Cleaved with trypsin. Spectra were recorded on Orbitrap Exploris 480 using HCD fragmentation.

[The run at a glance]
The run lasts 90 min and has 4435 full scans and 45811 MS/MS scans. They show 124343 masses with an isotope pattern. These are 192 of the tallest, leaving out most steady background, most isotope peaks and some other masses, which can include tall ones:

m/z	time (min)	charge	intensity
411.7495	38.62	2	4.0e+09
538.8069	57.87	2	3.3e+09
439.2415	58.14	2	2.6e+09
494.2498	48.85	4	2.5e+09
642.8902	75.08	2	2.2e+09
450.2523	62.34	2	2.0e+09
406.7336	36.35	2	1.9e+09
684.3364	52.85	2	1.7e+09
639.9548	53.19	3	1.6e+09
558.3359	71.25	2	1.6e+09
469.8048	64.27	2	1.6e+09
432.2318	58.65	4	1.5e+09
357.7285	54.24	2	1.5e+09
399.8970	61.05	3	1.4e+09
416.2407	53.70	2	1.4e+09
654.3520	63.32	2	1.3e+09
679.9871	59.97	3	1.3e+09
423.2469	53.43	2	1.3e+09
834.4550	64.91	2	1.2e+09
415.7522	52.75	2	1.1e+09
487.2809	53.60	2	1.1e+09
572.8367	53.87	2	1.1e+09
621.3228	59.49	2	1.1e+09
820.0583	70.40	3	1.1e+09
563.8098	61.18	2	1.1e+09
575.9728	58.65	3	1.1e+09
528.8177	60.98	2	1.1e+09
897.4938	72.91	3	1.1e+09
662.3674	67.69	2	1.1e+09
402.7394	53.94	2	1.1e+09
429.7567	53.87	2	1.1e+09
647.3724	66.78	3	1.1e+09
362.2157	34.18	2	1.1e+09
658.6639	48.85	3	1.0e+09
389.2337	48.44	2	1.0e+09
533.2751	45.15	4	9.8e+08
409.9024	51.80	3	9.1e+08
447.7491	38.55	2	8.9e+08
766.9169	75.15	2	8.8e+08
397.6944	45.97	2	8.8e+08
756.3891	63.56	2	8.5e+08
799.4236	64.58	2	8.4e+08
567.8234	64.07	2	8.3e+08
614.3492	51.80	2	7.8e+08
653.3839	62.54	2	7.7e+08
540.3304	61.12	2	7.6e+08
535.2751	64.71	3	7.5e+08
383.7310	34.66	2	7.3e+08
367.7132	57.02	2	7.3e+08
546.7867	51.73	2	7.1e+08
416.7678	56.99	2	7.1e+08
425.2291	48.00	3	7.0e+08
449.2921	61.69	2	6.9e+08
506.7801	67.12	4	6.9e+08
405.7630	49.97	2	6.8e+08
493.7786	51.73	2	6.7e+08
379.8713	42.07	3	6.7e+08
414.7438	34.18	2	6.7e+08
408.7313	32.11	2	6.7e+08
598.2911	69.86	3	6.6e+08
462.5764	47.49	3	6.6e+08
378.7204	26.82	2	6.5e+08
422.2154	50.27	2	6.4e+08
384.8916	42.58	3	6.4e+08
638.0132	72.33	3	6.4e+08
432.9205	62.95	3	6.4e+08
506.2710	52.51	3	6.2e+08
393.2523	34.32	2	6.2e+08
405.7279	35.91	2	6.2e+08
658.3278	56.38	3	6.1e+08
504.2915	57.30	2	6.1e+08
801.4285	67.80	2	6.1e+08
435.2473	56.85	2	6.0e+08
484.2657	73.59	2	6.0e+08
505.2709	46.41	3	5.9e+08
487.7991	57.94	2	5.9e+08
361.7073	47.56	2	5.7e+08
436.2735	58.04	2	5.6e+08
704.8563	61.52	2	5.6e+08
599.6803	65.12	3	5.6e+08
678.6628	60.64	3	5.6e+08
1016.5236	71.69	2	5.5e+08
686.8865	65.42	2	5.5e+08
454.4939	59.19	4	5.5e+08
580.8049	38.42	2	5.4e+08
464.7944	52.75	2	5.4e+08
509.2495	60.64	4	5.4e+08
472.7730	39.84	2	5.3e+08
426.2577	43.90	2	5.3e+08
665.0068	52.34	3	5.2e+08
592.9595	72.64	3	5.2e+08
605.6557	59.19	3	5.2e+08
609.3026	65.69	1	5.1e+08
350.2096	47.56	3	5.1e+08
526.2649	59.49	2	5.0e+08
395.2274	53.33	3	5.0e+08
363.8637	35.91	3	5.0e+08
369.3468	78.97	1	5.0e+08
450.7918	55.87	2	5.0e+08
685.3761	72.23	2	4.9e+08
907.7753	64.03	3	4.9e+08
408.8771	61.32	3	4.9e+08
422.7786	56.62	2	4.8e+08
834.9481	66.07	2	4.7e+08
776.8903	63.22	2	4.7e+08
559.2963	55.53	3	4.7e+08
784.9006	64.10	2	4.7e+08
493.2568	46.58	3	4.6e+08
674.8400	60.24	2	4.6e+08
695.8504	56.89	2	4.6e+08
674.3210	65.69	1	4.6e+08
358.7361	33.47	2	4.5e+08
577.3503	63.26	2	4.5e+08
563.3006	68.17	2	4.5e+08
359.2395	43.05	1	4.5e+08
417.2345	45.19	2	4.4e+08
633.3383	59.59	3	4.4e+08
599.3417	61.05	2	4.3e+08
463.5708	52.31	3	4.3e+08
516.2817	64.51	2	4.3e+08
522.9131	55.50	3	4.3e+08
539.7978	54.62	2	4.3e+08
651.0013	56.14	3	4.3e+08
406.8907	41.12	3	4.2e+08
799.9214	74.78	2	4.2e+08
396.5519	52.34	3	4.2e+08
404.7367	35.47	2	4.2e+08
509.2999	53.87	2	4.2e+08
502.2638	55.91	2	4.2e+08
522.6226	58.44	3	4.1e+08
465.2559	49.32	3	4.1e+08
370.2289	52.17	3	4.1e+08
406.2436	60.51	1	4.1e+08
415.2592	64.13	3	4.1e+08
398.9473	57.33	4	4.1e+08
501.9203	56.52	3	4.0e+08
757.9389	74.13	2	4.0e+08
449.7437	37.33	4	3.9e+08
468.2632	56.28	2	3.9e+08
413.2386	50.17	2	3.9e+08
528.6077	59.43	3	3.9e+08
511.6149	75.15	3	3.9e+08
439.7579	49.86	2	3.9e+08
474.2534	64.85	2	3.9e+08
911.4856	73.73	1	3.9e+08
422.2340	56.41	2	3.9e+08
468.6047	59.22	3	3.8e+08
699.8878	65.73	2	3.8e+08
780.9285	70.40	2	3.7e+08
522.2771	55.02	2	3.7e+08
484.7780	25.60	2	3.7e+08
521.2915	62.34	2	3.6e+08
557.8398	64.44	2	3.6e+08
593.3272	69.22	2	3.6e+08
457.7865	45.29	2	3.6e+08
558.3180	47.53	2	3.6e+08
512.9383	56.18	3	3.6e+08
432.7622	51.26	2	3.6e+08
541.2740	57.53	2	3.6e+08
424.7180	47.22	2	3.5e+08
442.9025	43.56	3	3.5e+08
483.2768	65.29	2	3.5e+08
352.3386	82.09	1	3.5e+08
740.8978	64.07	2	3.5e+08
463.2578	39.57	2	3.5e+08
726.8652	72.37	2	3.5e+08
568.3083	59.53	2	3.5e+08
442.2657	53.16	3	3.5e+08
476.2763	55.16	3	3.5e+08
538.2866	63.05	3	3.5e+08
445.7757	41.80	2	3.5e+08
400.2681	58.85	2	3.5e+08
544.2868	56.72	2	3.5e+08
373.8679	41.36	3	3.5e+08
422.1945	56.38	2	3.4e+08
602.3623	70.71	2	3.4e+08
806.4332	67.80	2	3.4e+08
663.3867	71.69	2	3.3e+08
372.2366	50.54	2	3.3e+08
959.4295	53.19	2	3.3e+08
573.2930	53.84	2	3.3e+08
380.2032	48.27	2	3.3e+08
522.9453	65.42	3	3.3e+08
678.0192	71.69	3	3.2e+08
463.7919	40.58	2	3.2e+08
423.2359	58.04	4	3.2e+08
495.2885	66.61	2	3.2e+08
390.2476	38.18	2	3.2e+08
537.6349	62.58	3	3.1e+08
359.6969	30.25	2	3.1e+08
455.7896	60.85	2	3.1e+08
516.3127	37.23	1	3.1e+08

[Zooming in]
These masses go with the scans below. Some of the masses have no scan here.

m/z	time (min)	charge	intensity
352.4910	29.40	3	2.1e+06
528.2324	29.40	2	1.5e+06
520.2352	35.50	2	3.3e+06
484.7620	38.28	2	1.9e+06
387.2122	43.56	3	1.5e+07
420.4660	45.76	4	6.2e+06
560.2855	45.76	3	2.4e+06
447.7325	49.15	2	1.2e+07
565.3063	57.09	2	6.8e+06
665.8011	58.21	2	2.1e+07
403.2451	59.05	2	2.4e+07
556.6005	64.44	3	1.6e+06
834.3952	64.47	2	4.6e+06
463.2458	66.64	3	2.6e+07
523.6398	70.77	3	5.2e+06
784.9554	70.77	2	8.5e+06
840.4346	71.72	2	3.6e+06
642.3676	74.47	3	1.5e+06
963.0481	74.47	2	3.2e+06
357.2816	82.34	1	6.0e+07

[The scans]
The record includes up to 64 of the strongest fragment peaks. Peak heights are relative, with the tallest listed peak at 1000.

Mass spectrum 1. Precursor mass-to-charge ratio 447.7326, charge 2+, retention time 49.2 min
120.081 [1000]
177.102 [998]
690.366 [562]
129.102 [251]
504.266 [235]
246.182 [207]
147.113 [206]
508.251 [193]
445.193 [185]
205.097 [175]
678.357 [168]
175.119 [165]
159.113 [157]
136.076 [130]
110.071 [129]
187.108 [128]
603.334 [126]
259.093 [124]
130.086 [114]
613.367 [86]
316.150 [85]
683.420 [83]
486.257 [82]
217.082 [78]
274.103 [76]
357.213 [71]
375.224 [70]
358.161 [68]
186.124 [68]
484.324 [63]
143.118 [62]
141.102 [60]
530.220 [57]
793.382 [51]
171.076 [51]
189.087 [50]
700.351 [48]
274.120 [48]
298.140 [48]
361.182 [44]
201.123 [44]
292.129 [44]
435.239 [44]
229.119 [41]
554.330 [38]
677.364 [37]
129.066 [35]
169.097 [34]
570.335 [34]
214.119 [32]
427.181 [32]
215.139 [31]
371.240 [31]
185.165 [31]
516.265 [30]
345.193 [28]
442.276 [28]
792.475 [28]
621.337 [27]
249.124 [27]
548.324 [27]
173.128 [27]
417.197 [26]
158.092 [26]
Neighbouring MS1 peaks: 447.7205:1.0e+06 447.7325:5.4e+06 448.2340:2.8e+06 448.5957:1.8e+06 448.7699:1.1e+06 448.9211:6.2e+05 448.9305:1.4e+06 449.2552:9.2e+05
Leading candidate: GFSVEEVK
Match confidence: 0.99
Fragment ions:
147.113  y1
246.182  y2
375.224  y3
504.266  y4
603.334  y5
690.366  y6
205.097  b2
292.129  b3
129.102  y1-H2O
130.086  y1-NH3
357.213  y3-H2O
486.257  y4-H2O
274.120  b3-H2O
177.102  a2
159.113  int. SV-CO
169.097  int. SV-H2O
187.108  int. SV
201.123  int. VE-CO
229.119  int. VE
259.093  int. EE
298.140  int. SVE-H2O
316.150  int. SVE
358.161  int. VEE
445.193  int. SVEE
120.081  immonium F

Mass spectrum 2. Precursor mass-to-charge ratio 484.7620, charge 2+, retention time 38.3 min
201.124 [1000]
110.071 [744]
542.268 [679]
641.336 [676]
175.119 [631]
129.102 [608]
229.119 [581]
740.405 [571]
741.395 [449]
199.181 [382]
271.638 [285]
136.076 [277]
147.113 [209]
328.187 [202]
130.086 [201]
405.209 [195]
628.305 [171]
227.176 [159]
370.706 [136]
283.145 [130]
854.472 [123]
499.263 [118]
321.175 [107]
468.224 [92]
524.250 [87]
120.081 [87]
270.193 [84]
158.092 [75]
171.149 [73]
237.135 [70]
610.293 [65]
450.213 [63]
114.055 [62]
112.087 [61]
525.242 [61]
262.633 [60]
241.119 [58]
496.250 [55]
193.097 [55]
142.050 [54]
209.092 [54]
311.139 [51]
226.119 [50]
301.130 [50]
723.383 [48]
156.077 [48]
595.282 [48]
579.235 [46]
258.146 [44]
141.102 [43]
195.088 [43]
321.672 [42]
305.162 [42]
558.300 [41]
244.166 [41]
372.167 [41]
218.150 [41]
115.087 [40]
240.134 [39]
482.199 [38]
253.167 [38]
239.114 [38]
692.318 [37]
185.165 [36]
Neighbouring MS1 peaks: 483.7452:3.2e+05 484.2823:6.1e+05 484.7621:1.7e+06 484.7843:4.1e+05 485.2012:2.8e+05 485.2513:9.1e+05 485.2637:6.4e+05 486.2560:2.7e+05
Leading candidate: DIVVHTER
Match confidence: 0.98
Fragment ions:
175.119  y1
405.209  y3
542.268  y4
271.638  y4^2
641.336  y5
321.175  y5^2
740.405  y6
370.706  y6^2
229.119  b2
328.187  b3
158.092  y1-NH3
525.242  y4-NH3
262.633  y4-H2O^2
723.383  y6-NH3
201.124  a2
237.135  int. VH
239.114  int. HT
110.071  immonium H
112.087  immonium R-NH3

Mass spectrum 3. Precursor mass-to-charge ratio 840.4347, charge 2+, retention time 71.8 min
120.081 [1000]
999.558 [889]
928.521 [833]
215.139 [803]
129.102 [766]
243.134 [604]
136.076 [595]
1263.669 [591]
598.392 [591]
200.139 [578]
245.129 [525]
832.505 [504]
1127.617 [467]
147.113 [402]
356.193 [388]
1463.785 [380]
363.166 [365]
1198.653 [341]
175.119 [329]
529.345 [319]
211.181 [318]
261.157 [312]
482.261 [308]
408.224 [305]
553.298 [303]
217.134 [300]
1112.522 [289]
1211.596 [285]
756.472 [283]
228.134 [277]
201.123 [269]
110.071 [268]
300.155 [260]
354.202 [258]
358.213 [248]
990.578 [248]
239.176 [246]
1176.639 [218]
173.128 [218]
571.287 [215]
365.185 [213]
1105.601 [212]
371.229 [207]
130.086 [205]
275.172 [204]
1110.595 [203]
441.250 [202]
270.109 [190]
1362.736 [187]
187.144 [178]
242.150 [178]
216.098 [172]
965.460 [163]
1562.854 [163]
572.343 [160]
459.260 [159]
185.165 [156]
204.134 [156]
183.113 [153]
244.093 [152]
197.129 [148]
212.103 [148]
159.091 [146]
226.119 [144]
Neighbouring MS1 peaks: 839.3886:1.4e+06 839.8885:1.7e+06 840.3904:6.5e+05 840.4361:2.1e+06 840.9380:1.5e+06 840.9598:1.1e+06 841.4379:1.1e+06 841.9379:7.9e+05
Leading candidate: NIQIVFEEGLENFK
Match confidence: 0.99
Fragment ions:
147.113  y1
408.224  y3
965.460  y8
1112.522  y9
1211.596  y10
228.134  b2
356.193  b3
129.102  y1-H2O
130.086  y1-NH3
200.139  a2
120.081  immonium F

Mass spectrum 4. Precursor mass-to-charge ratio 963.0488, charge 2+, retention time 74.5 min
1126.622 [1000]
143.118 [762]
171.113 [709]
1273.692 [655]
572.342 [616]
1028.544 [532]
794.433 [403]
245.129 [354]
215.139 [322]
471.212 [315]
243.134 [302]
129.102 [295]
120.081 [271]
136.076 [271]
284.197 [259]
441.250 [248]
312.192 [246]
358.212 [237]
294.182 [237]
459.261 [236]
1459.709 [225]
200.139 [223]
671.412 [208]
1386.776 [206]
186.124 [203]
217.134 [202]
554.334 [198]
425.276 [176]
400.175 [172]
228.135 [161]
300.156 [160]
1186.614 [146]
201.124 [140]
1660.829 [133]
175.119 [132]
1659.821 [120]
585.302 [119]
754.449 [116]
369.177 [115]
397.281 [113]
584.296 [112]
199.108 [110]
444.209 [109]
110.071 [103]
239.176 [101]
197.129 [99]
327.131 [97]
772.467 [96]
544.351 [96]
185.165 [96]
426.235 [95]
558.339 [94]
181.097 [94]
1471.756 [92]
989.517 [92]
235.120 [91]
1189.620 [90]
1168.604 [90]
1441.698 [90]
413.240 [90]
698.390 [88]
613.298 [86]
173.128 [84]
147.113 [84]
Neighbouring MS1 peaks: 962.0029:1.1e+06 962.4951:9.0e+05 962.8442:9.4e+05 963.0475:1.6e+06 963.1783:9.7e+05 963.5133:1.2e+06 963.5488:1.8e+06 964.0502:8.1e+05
Leading candidate: NLPTLIFPQETALGALAR
Match confidence: 0.90
Fragment ions:
175.119  y1
772.467  y8
1126.622  y11
1273.692  y12
1386.776  y13
228.135  b2
426.235  b4
200.139  a2
294.182  int. LPT-H2O
312.192  int. LPT
358.212  int. IFP
425.276  int. LPTL
572.342  int. PTLIF
120.081  immonium F

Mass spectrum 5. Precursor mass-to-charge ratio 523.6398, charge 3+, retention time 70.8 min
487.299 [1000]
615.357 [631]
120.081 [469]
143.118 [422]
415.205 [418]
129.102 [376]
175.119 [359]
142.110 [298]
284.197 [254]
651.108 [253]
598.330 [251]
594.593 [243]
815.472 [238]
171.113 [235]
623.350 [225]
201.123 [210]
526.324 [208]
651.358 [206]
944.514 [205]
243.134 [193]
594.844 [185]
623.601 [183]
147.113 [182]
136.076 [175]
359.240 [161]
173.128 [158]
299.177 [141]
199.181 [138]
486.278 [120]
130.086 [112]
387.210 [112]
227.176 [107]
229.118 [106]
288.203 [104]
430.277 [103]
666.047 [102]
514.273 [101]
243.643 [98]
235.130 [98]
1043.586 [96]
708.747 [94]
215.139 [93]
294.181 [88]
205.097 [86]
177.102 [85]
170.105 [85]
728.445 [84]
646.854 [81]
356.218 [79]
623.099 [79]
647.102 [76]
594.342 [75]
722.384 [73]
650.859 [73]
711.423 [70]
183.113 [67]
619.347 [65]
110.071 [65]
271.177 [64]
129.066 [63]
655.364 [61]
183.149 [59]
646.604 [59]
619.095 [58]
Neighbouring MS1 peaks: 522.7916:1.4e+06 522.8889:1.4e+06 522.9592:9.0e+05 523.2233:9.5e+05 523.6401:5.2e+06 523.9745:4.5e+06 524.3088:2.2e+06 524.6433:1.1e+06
Leading candidate: GLLLEVESLQGAAIR
Match confidence: 0.99
Fragment ions:
175.119  y1
288.203  y2
359.240  y3
430.277  y4
487.299  y5
615.357  y6
728.445  y7
815.472  y8
944.514  y9
1043.586  y10
171.113  b2
284.197  b3
526.324  b5
271.177  y2-NH3
598.330  y6-NH3
143.118  a2
129.066  int. GA
173.128  int. SL-CO
183.113  int. SL-H2O
199.181  int. LL-CO
201.123  int. SL
215.139  int. LE-CO
227.176  int. LL
229.118  int. EV
243.134  int. LE
356.218  int. LLE

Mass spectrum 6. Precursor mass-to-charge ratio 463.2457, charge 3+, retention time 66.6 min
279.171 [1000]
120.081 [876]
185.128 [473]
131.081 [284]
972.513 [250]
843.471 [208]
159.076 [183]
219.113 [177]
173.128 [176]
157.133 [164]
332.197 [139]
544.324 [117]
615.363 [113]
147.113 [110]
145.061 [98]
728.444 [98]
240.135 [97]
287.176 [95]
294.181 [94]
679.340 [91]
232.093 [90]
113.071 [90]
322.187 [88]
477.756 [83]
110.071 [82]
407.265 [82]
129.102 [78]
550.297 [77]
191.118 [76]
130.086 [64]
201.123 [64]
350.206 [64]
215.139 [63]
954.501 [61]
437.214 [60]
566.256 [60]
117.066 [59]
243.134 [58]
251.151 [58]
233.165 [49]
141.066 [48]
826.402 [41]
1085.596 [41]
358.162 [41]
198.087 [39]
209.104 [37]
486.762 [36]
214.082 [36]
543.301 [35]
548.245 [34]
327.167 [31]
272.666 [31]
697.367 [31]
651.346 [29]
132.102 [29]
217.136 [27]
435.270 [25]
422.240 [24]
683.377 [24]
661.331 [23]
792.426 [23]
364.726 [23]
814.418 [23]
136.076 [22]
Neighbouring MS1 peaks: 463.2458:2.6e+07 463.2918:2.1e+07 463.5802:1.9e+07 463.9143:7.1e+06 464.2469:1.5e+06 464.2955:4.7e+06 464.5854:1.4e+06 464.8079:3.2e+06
Leading candidate: ASGSLEDLAHLFK
Match confidence: 0.99
Fragment ions:
147.113  y1
294.181  y2
407.265  y3
544.324  y4
272.666  y4^2
615.363  y5
728.444  y6
364.726  y6^2
843.471  y7
422.240  y7^2
972.513  y8
486.762  y8^2
1085.596  y9
543.301  y9^2
159.076  b2
129.102  y1-H2O
130.086  y1-NH3
954.501  y8-H2O
477.756  y8-H2O^2
141.066  b2-H2O
198.087  b3-H2O
826.402  b9-H2O
131.081  a2
117.066  int. SG-CO
145.061  int. SG
157.133  int. LA-CO
173.128  int. SL-CO
185.128  int. LA
201.123  int. SL
209.104  int. AH
214.082  int. SGS-H2O
215.139  int. LE-CO
232.093  int. SGS
243.134  int. LE
251.151  int. HL
322.187  int. LAH
358.162  int. LED
435.270  int. LAHL
437.214  int. DLAH
110.071  immonium H
120.081  immonium F

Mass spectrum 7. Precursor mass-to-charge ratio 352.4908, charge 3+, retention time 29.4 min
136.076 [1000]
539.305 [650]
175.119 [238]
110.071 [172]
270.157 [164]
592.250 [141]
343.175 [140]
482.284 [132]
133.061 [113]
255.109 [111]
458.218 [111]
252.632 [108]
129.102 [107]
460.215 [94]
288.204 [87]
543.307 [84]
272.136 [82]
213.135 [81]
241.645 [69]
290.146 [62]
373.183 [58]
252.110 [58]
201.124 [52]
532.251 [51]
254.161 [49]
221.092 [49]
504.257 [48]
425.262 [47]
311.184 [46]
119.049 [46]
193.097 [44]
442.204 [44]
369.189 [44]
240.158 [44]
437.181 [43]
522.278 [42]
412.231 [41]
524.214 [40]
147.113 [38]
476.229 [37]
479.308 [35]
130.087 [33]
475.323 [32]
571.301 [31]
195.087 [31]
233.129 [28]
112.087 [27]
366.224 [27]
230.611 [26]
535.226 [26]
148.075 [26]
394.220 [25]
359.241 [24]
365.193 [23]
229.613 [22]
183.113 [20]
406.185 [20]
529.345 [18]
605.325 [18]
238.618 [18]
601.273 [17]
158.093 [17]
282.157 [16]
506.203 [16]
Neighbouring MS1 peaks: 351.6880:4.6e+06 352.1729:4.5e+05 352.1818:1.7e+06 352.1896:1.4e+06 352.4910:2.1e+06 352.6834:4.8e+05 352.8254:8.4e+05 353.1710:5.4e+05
Leading candidate: DRPYSM(ox)DR
Match confidence: 0.99
Fragment ions:
175.119  y1
290.146  y2
437.181  y3
524.214  y4
272.136  b2
369.189  b3
532.251  b4
158.093  y1-NH3
373.183  y3-CH4SO
460.215  y4-CH4SO
506.203  y4-H2O
255.109  b2-NH3
601.273  b5-H2O
504.257  a4
112.087  immonium R-NH3
136.076  immonium Y

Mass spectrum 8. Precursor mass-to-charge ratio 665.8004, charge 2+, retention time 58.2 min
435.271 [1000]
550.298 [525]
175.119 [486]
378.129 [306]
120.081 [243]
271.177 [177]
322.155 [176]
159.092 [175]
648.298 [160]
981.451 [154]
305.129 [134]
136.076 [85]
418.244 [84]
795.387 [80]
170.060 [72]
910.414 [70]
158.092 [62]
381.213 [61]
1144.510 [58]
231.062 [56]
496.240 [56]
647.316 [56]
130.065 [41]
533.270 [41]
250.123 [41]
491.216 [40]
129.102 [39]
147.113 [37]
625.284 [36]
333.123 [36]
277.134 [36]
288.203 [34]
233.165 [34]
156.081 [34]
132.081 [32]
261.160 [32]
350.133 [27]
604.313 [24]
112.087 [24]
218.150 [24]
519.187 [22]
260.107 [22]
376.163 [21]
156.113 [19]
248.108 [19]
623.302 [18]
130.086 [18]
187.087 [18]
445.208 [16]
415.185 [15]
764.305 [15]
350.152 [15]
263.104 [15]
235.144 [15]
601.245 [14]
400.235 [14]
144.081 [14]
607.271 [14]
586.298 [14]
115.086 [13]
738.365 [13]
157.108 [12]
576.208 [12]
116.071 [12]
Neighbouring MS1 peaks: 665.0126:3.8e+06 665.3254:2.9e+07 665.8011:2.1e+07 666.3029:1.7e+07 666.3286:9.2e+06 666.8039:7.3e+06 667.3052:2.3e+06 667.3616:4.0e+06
Leading candidate: WYADGLEDYAK
Match confidence: 0.99
Fragment ions:
147.113  y1
218.150  y2
381.213  y3
496.240  y4
625.284  y5
738.365  y6
795.387  y7
910.414  y8
981.451  y9
1144.510  y10
350.152  b2
129.102  y1-H2O
130.086  y1-NH3
607.271  y5-H2O
322.155  a2
350.133  int. YAD
415.185  int. DGLE
136.076  immonium Y
159.092  immonium W

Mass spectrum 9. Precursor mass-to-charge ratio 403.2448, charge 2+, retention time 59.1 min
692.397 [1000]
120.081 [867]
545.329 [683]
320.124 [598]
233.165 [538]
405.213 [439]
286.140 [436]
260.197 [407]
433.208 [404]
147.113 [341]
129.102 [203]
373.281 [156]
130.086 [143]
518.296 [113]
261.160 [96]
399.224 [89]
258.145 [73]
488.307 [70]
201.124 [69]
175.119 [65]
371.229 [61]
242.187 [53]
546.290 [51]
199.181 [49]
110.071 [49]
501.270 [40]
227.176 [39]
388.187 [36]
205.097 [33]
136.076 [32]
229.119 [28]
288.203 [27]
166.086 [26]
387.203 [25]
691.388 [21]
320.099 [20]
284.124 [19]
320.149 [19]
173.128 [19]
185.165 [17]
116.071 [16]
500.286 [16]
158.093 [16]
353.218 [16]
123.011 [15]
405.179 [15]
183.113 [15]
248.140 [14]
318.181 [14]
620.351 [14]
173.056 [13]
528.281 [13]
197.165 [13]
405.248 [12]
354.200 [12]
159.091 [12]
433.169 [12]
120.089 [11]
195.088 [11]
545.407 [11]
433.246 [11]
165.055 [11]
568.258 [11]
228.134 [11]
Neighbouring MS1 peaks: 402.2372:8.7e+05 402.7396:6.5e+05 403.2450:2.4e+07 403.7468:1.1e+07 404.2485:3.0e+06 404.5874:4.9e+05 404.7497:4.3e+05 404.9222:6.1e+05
Leading candidate: IFGDIIK
Match confidence: 0.99
Fragment ions:
147.113  y1
260.197  y2
373.281  y3
488.307  y4
545.329  y5
692.397  y6
261.160  b2
318.181  b3
433.208  b4
546.290  b5
129.102  y1-H2O
130.086  y1-NH3
242.187  y2-H2O
528.281  b5-H2O
233.165  a2
405.213  a4
518.296  a5
173.056  int. GD
199.181  int. II-CO
201.124  int. DI-CO
205.097  int. FG
227.176  int. II
229.119  int. DI
286.140  int. GDI
320.124  int. FGD
399.224  int. GDII
120.081  immonium F

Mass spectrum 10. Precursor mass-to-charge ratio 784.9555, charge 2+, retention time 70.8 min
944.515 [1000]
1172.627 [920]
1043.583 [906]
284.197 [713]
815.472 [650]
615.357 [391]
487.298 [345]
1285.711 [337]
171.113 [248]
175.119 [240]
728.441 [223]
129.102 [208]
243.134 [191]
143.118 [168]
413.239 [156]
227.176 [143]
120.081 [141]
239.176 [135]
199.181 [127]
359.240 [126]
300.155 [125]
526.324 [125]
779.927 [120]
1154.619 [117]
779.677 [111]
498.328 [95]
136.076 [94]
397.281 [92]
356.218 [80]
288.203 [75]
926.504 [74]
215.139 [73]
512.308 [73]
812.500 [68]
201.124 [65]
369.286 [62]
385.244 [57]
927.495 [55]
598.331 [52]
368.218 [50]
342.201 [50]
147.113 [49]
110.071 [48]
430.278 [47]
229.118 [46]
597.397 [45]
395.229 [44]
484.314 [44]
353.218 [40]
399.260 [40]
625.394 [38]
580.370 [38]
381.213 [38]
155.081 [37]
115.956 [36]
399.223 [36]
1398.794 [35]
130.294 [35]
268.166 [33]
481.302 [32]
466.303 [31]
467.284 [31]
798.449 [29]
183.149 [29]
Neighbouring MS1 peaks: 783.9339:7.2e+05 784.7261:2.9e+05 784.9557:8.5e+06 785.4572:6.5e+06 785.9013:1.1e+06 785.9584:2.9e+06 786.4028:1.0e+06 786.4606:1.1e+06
The same neutral mass as scan 5, at another charge and at about the same time. Shared peaks include that scan's y3, y4, y5, y6, y7, y8, y9 and y10.
Leading candidate: GLLLEVESLQGAAIR
Match confidence: 0.99
Fragment ions:
175.119  y1
288.203  y2
359.240  y3
430.278  y4
487.298  y5
615.357  y6
728.441  y7
815.472  y8
944.515  y9
1043.583  y10
1172.627  y11
1285.711  y12
1398.794  y13
171.113  b2
284.197  b3
397.281  b4
526.324  b5
625.394  b6
598.331  y6-NH3
798.449  y8-NH3
926.504  y9-H2O
927.495  y9-NH3
1154.619  y11-H2O
143.118  a2
369.286  a4
498.328  a5
597.397  a6
199.181  int. LL-CO
201.124  int. SL
215.139  int. LE-CO
227.176  int. LL
229.118  int. EV
243.134  int. LE
342.201  int. LEV
356.218  int. LLE

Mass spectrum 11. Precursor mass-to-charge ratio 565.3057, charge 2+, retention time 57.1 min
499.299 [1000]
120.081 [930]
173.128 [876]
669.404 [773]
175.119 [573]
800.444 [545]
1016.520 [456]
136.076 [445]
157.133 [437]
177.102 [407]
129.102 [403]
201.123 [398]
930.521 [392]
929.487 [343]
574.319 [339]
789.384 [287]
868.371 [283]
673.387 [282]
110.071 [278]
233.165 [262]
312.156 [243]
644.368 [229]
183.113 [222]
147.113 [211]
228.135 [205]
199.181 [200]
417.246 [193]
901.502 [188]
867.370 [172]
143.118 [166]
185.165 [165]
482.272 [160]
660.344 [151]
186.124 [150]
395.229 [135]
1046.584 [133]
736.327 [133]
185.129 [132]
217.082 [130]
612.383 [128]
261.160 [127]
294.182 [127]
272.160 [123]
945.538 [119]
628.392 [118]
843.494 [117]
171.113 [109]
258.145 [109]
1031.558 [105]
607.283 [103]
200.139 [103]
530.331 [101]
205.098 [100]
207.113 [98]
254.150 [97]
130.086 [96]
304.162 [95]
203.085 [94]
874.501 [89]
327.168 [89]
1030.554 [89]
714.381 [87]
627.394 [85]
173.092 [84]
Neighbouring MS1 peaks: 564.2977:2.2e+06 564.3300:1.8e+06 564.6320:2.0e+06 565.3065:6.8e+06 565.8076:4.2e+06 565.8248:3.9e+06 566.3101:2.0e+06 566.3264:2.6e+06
Leading candidate: ISEMGLPLNR
Match confidence: 0.99
Fragment ions:
175.119  y1
499.299  y4
612.383  y5
669.404  y6
800.444  y7
929.487  y8
1016.520  y9
201.123  b2
482.272  y4-NH3
183.113  b2-H2O
312.156  b3-H2O
173.128  a2

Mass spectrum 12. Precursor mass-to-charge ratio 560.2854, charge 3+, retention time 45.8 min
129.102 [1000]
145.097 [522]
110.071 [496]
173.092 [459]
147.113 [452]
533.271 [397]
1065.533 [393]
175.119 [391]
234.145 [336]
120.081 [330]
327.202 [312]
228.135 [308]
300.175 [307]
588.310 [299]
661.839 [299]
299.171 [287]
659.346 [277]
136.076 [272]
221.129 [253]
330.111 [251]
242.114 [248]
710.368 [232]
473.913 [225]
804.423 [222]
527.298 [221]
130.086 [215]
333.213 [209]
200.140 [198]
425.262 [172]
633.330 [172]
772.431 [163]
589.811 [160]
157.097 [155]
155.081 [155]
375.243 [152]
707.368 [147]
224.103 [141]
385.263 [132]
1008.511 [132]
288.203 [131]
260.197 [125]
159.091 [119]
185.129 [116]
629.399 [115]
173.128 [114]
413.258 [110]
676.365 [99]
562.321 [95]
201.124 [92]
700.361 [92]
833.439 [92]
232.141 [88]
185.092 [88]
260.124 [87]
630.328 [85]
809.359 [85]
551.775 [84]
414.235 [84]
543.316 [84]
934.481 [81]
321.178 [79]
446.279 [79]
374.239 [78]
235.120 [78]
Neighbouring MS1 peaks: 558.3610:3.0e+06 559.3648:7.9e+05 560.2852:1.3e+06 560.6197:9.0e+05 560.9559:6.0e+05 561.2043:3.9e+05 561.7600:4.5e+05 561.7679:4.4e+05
Leading candidate: TASPGSIGGFGANHHLR
Match confidence: 0.99
Fragment ions:
175.119  y1
288.203  y2
425.262  y3
562.321  y4
676.365  y5
804.423  y7
1008.511  y9
1065.533  y10
533.271  y10^2
589.811  y11^2
633.330  y12^2
661.839  y13^2
710.368  y14^2
473.913  y14^3
173.092  b2
260.124  b3
155.081  b2-H2O
242.114  b3-H2O
145.097  a2
157.097  int. SP-CO
173.128  int. SI-CO
185.092  int. SP
201.124  int. SI
228.135  int. IGG
110.071  immonium H
120.081  immonium F

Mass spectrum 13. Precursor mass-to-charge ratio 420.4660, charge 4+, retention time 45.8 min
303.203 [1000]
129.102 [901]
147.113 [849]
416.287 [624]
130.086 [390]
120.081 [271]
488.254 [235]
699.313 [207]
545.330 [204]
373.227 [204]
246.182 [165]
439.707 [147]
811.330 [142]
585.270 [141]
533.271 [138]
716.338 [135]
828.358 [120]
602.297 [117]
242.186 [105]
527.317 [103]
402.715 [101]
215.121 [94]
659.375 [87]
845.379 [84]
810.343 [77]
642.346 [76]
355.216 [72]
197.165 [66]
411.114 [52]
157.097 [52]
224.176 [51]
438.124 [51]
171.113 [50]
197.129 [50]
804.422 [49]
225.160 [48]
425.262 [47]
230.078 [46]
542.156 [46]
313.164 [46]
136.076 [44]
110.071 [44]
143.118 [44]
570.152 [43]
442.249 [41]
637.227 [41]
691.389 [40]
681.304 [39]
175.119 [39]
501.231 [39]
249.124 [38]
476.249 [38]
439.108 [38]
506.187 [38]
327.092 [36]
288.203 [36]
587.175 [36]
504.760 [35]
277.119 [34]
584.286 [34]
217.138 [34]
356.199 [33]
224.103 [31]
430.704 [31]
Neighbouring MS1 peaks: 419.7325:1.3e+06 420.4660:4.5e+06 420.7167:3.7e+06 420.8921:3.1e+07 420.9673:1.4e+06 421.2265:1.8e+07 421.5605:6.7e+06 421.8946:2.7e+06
Same neutral mass as scan 12, at another charge and at about the same time. Shared peaks include scan 12's y1, y2, y3, y7 and y10^2.
Leading candidate: TASPGSIGGFGANHHLR
Match confidence: 0.90
Fragment ions:
175.119  y1
288.203  y2
425.262  y3
804.422  y7
402.715  y7^2
476.249  y8^2
504.760  y9^2
533.271  y10^2
501.231  b6
110.071  immonium H
120.081  immonium F

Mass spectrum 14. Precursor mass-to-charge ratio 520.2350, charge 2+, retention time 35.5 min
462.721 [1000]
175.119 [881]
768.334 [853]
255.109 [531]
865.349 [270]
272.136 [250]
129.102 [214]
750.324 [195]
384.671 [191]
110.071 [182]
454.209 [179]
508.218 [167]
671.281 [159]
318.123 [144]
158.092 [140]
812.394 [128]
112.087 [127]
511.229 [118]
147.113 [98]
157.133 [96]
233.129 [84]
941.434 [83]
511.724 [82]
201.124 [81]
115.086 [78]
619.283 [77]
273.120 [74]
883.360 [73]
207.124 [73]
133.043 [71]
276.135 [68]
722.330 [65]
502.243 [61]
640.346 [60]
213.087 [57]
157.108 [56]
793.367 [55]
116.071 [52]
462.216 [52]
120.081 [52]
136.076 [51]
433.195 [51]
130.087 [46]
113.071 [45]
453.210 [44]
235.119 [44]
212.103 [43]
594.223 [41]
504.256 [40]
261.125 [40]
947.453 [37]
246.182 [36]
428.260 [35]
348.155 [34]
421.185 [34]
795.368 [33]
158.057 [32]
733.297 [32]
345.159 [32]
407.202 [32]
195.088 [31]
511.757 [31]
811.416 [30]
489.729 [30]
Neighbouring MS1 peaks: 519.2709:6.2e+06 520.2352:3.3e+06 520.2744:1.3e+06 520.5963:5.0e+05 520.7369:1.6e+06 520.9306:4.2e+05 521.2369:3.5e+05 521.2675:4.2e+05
Against scan 7, this peptide measures about 16.00 Da lighter. Recurring here: scan 7's b2 and y1. Moved by the same mass: that scan's y3 to 421.185, y4 to 508.218.
Leading candidate: DRPYSMDR
Match confidence: 0.99
Fragment ions:
175.119  y1
421.185  y3
508.218  y4
671.281  y5
768.334  y6
384.671  y6^2
462.721  y7^2
272.136  b2
619.283  b5
750.324  b6
865.349  b7
157.108  y1-H2O
158.092  y1-NH3
273.120  y2-NH3
454.209  y7-NH3^2
255.109  b2-NH3
733.297  b6-NH3
722.330  a6
511.229  p-H2O^2
511.724  p-NH3^2
233.129  int. PY-CO
261.125  int. PY
348.155  int. PYS
504.256  int. RPYS
594.223  int. PYSMD
112.087  immonium R-NH3
136.076  immonium Y

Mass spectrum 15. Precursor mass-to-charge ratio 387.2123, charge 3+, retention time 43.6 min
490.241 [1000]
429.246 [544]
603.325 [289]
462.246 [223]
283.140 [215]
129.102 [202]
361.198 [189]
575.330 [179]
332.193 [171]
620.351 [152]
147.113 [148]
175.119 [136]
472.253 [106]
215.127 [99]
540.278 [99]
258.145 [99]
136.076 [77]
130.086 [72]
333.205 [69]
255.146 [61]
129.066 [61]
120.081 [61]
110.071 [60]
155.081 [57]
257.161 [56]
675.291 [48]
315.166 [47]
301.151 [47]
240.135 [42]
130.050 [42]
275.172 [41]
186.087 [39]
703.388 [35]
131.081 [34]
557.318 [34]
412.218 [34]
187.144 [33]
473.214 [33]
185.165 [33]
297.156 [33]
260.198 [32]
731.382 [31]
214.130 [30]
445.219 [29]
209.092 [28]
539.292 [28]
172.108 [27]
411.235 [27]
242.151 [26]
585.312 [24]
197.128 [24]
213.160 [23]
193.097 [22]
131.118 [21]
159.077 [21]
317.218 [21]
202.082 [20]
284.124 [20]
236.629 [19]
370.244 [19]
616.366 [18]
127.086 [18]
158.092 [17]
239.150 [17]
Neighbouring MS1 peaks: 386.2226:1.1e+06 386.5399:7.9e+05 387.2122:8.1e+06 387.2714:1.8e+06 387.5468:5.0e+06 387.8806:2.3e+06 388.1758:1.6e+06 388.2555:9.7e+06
Leading candidate: RGFELQPGQK
Match confidence: 0.99
Fragment ions:
147.113  y1
275.172  y2
332.193  y3
429.246  y4
215.127  y4^2
214.130  b2
361.198  b3
490.241  b4
603.325  b5
731.382  b6
129.102  y1-H2O
130.086  y1-NH3
257.161  y2-H2O
258.145  y2-NH3
315.166  y3-NH3
411.235  y4-H2O
412.218  y4-NH3
540.278  y5-NH3
473.214  b4-NH3
585.312  b5-H2O
333.205  a3
462.246  a4
575.330  a5
703.388  a6
127.086  int. PG-CO
155.081  int. PG
158.092  int. GQ-CO
186.087  int. GQ
242.151  int. LQ
283.140  int. QPG
120.081  immonium F

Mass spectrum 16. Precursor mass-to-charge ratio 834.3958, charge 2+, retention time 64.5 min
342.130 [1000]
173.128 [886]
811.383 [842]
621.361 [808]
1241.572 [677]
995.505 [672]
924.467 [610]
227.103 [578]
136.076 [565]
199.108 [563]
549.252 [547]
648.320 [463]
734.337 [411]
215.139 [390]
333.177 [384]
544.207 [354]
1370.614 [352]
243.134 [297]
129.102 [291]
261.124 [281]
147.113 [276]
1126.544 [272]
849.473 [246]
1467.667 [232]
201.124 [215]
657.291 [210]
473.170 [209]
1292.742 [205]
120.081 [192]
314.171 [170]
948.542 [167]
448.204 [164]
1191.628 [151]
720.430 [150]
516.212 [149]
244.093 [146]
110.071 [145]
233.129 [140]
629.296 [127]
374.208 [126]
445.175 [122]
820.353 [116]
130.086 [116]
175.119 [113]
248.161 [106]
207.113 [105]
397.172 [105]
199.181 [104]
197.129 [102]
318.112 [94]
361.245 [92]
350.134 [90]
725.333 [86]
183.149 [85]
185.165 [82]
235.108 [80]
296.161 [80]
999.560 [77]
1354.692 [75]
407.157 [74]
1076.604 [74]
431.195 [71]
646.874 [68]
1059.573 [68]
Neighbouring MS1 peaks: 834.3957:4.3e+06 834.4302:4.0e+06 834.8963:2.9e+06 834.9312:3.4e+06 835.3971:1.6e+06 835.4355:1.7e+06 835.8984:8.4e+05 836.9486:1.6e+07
Leading candidate: SLPEDMALYVTDGEK
Match confidence: 0.99
Fragment ions:
147.113  y1
333.177  y3
448.204  y4
549.252  y5
648.320  y6
811.383  y7
924.467  y8
995.505  y9
1126.544  y10
1241.572  y11
1370.614  y12
1467.667  y13
734.337  y13^2
201.124  b2
129.102  y1-H2O
130.086  y1-NH3
725.333  y13-H2O^2
173.128  a2
199.108  int. PE-CO
227.103  int. PE
318.112  int. DMA
342.130  int. PED
431.195  int. DMAL
473.170  int. PEDM
544.207  int. PEDMA
657.291  int. PEDMAL
136.076  immonium Y
Likely interfering peptide: ELAYDQVEVPYLTK, 2+, precursor 834.43. Ions: b2 243.134, y2 248.161, b3 314.171, y3 361.245, y5 621.361, y6 720.430, y7 849.473, y8 948.542, y9 1076.604, y10 1191.628, y11 1354.692

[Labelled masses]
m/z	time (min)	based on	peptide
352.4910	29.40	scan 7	DRPYSM(ox)DR
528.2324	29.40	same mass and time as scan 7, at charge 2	DRPYSM(ox)DR
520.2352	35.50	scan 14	DRPYSMDR
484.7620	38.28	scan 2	DIVVHTER
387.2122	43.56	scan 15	RGFELQPGQK
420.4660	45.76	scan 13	TASPGSIGGFGANHHLR
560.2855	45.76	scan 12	TASPGSIGGFGANHHLR
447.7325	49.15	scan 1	GFSVEEVK
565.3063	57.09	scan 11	ISEMGLPLNR
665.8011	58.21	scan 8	WYADGLEDYAK
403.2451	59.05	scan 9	IFGDIIK
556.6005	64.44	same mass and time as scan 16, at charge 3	SLPEDMALYVTDGEK
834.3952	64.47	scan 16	SLPEDMALYVTDGEK
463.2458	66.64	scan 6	ASGSLEDLAHLFK
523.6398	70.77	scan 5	GLLLEVESLQGAAIR
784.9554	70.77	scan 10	GLLLEVESLQGAAIR
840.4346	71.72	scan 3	NIQIVFEEGLENFK
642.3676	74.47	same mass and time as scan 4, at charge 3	NLPTLIFPQETALGALAR
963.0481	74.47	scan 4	NLPTLIFPQETALGALAR
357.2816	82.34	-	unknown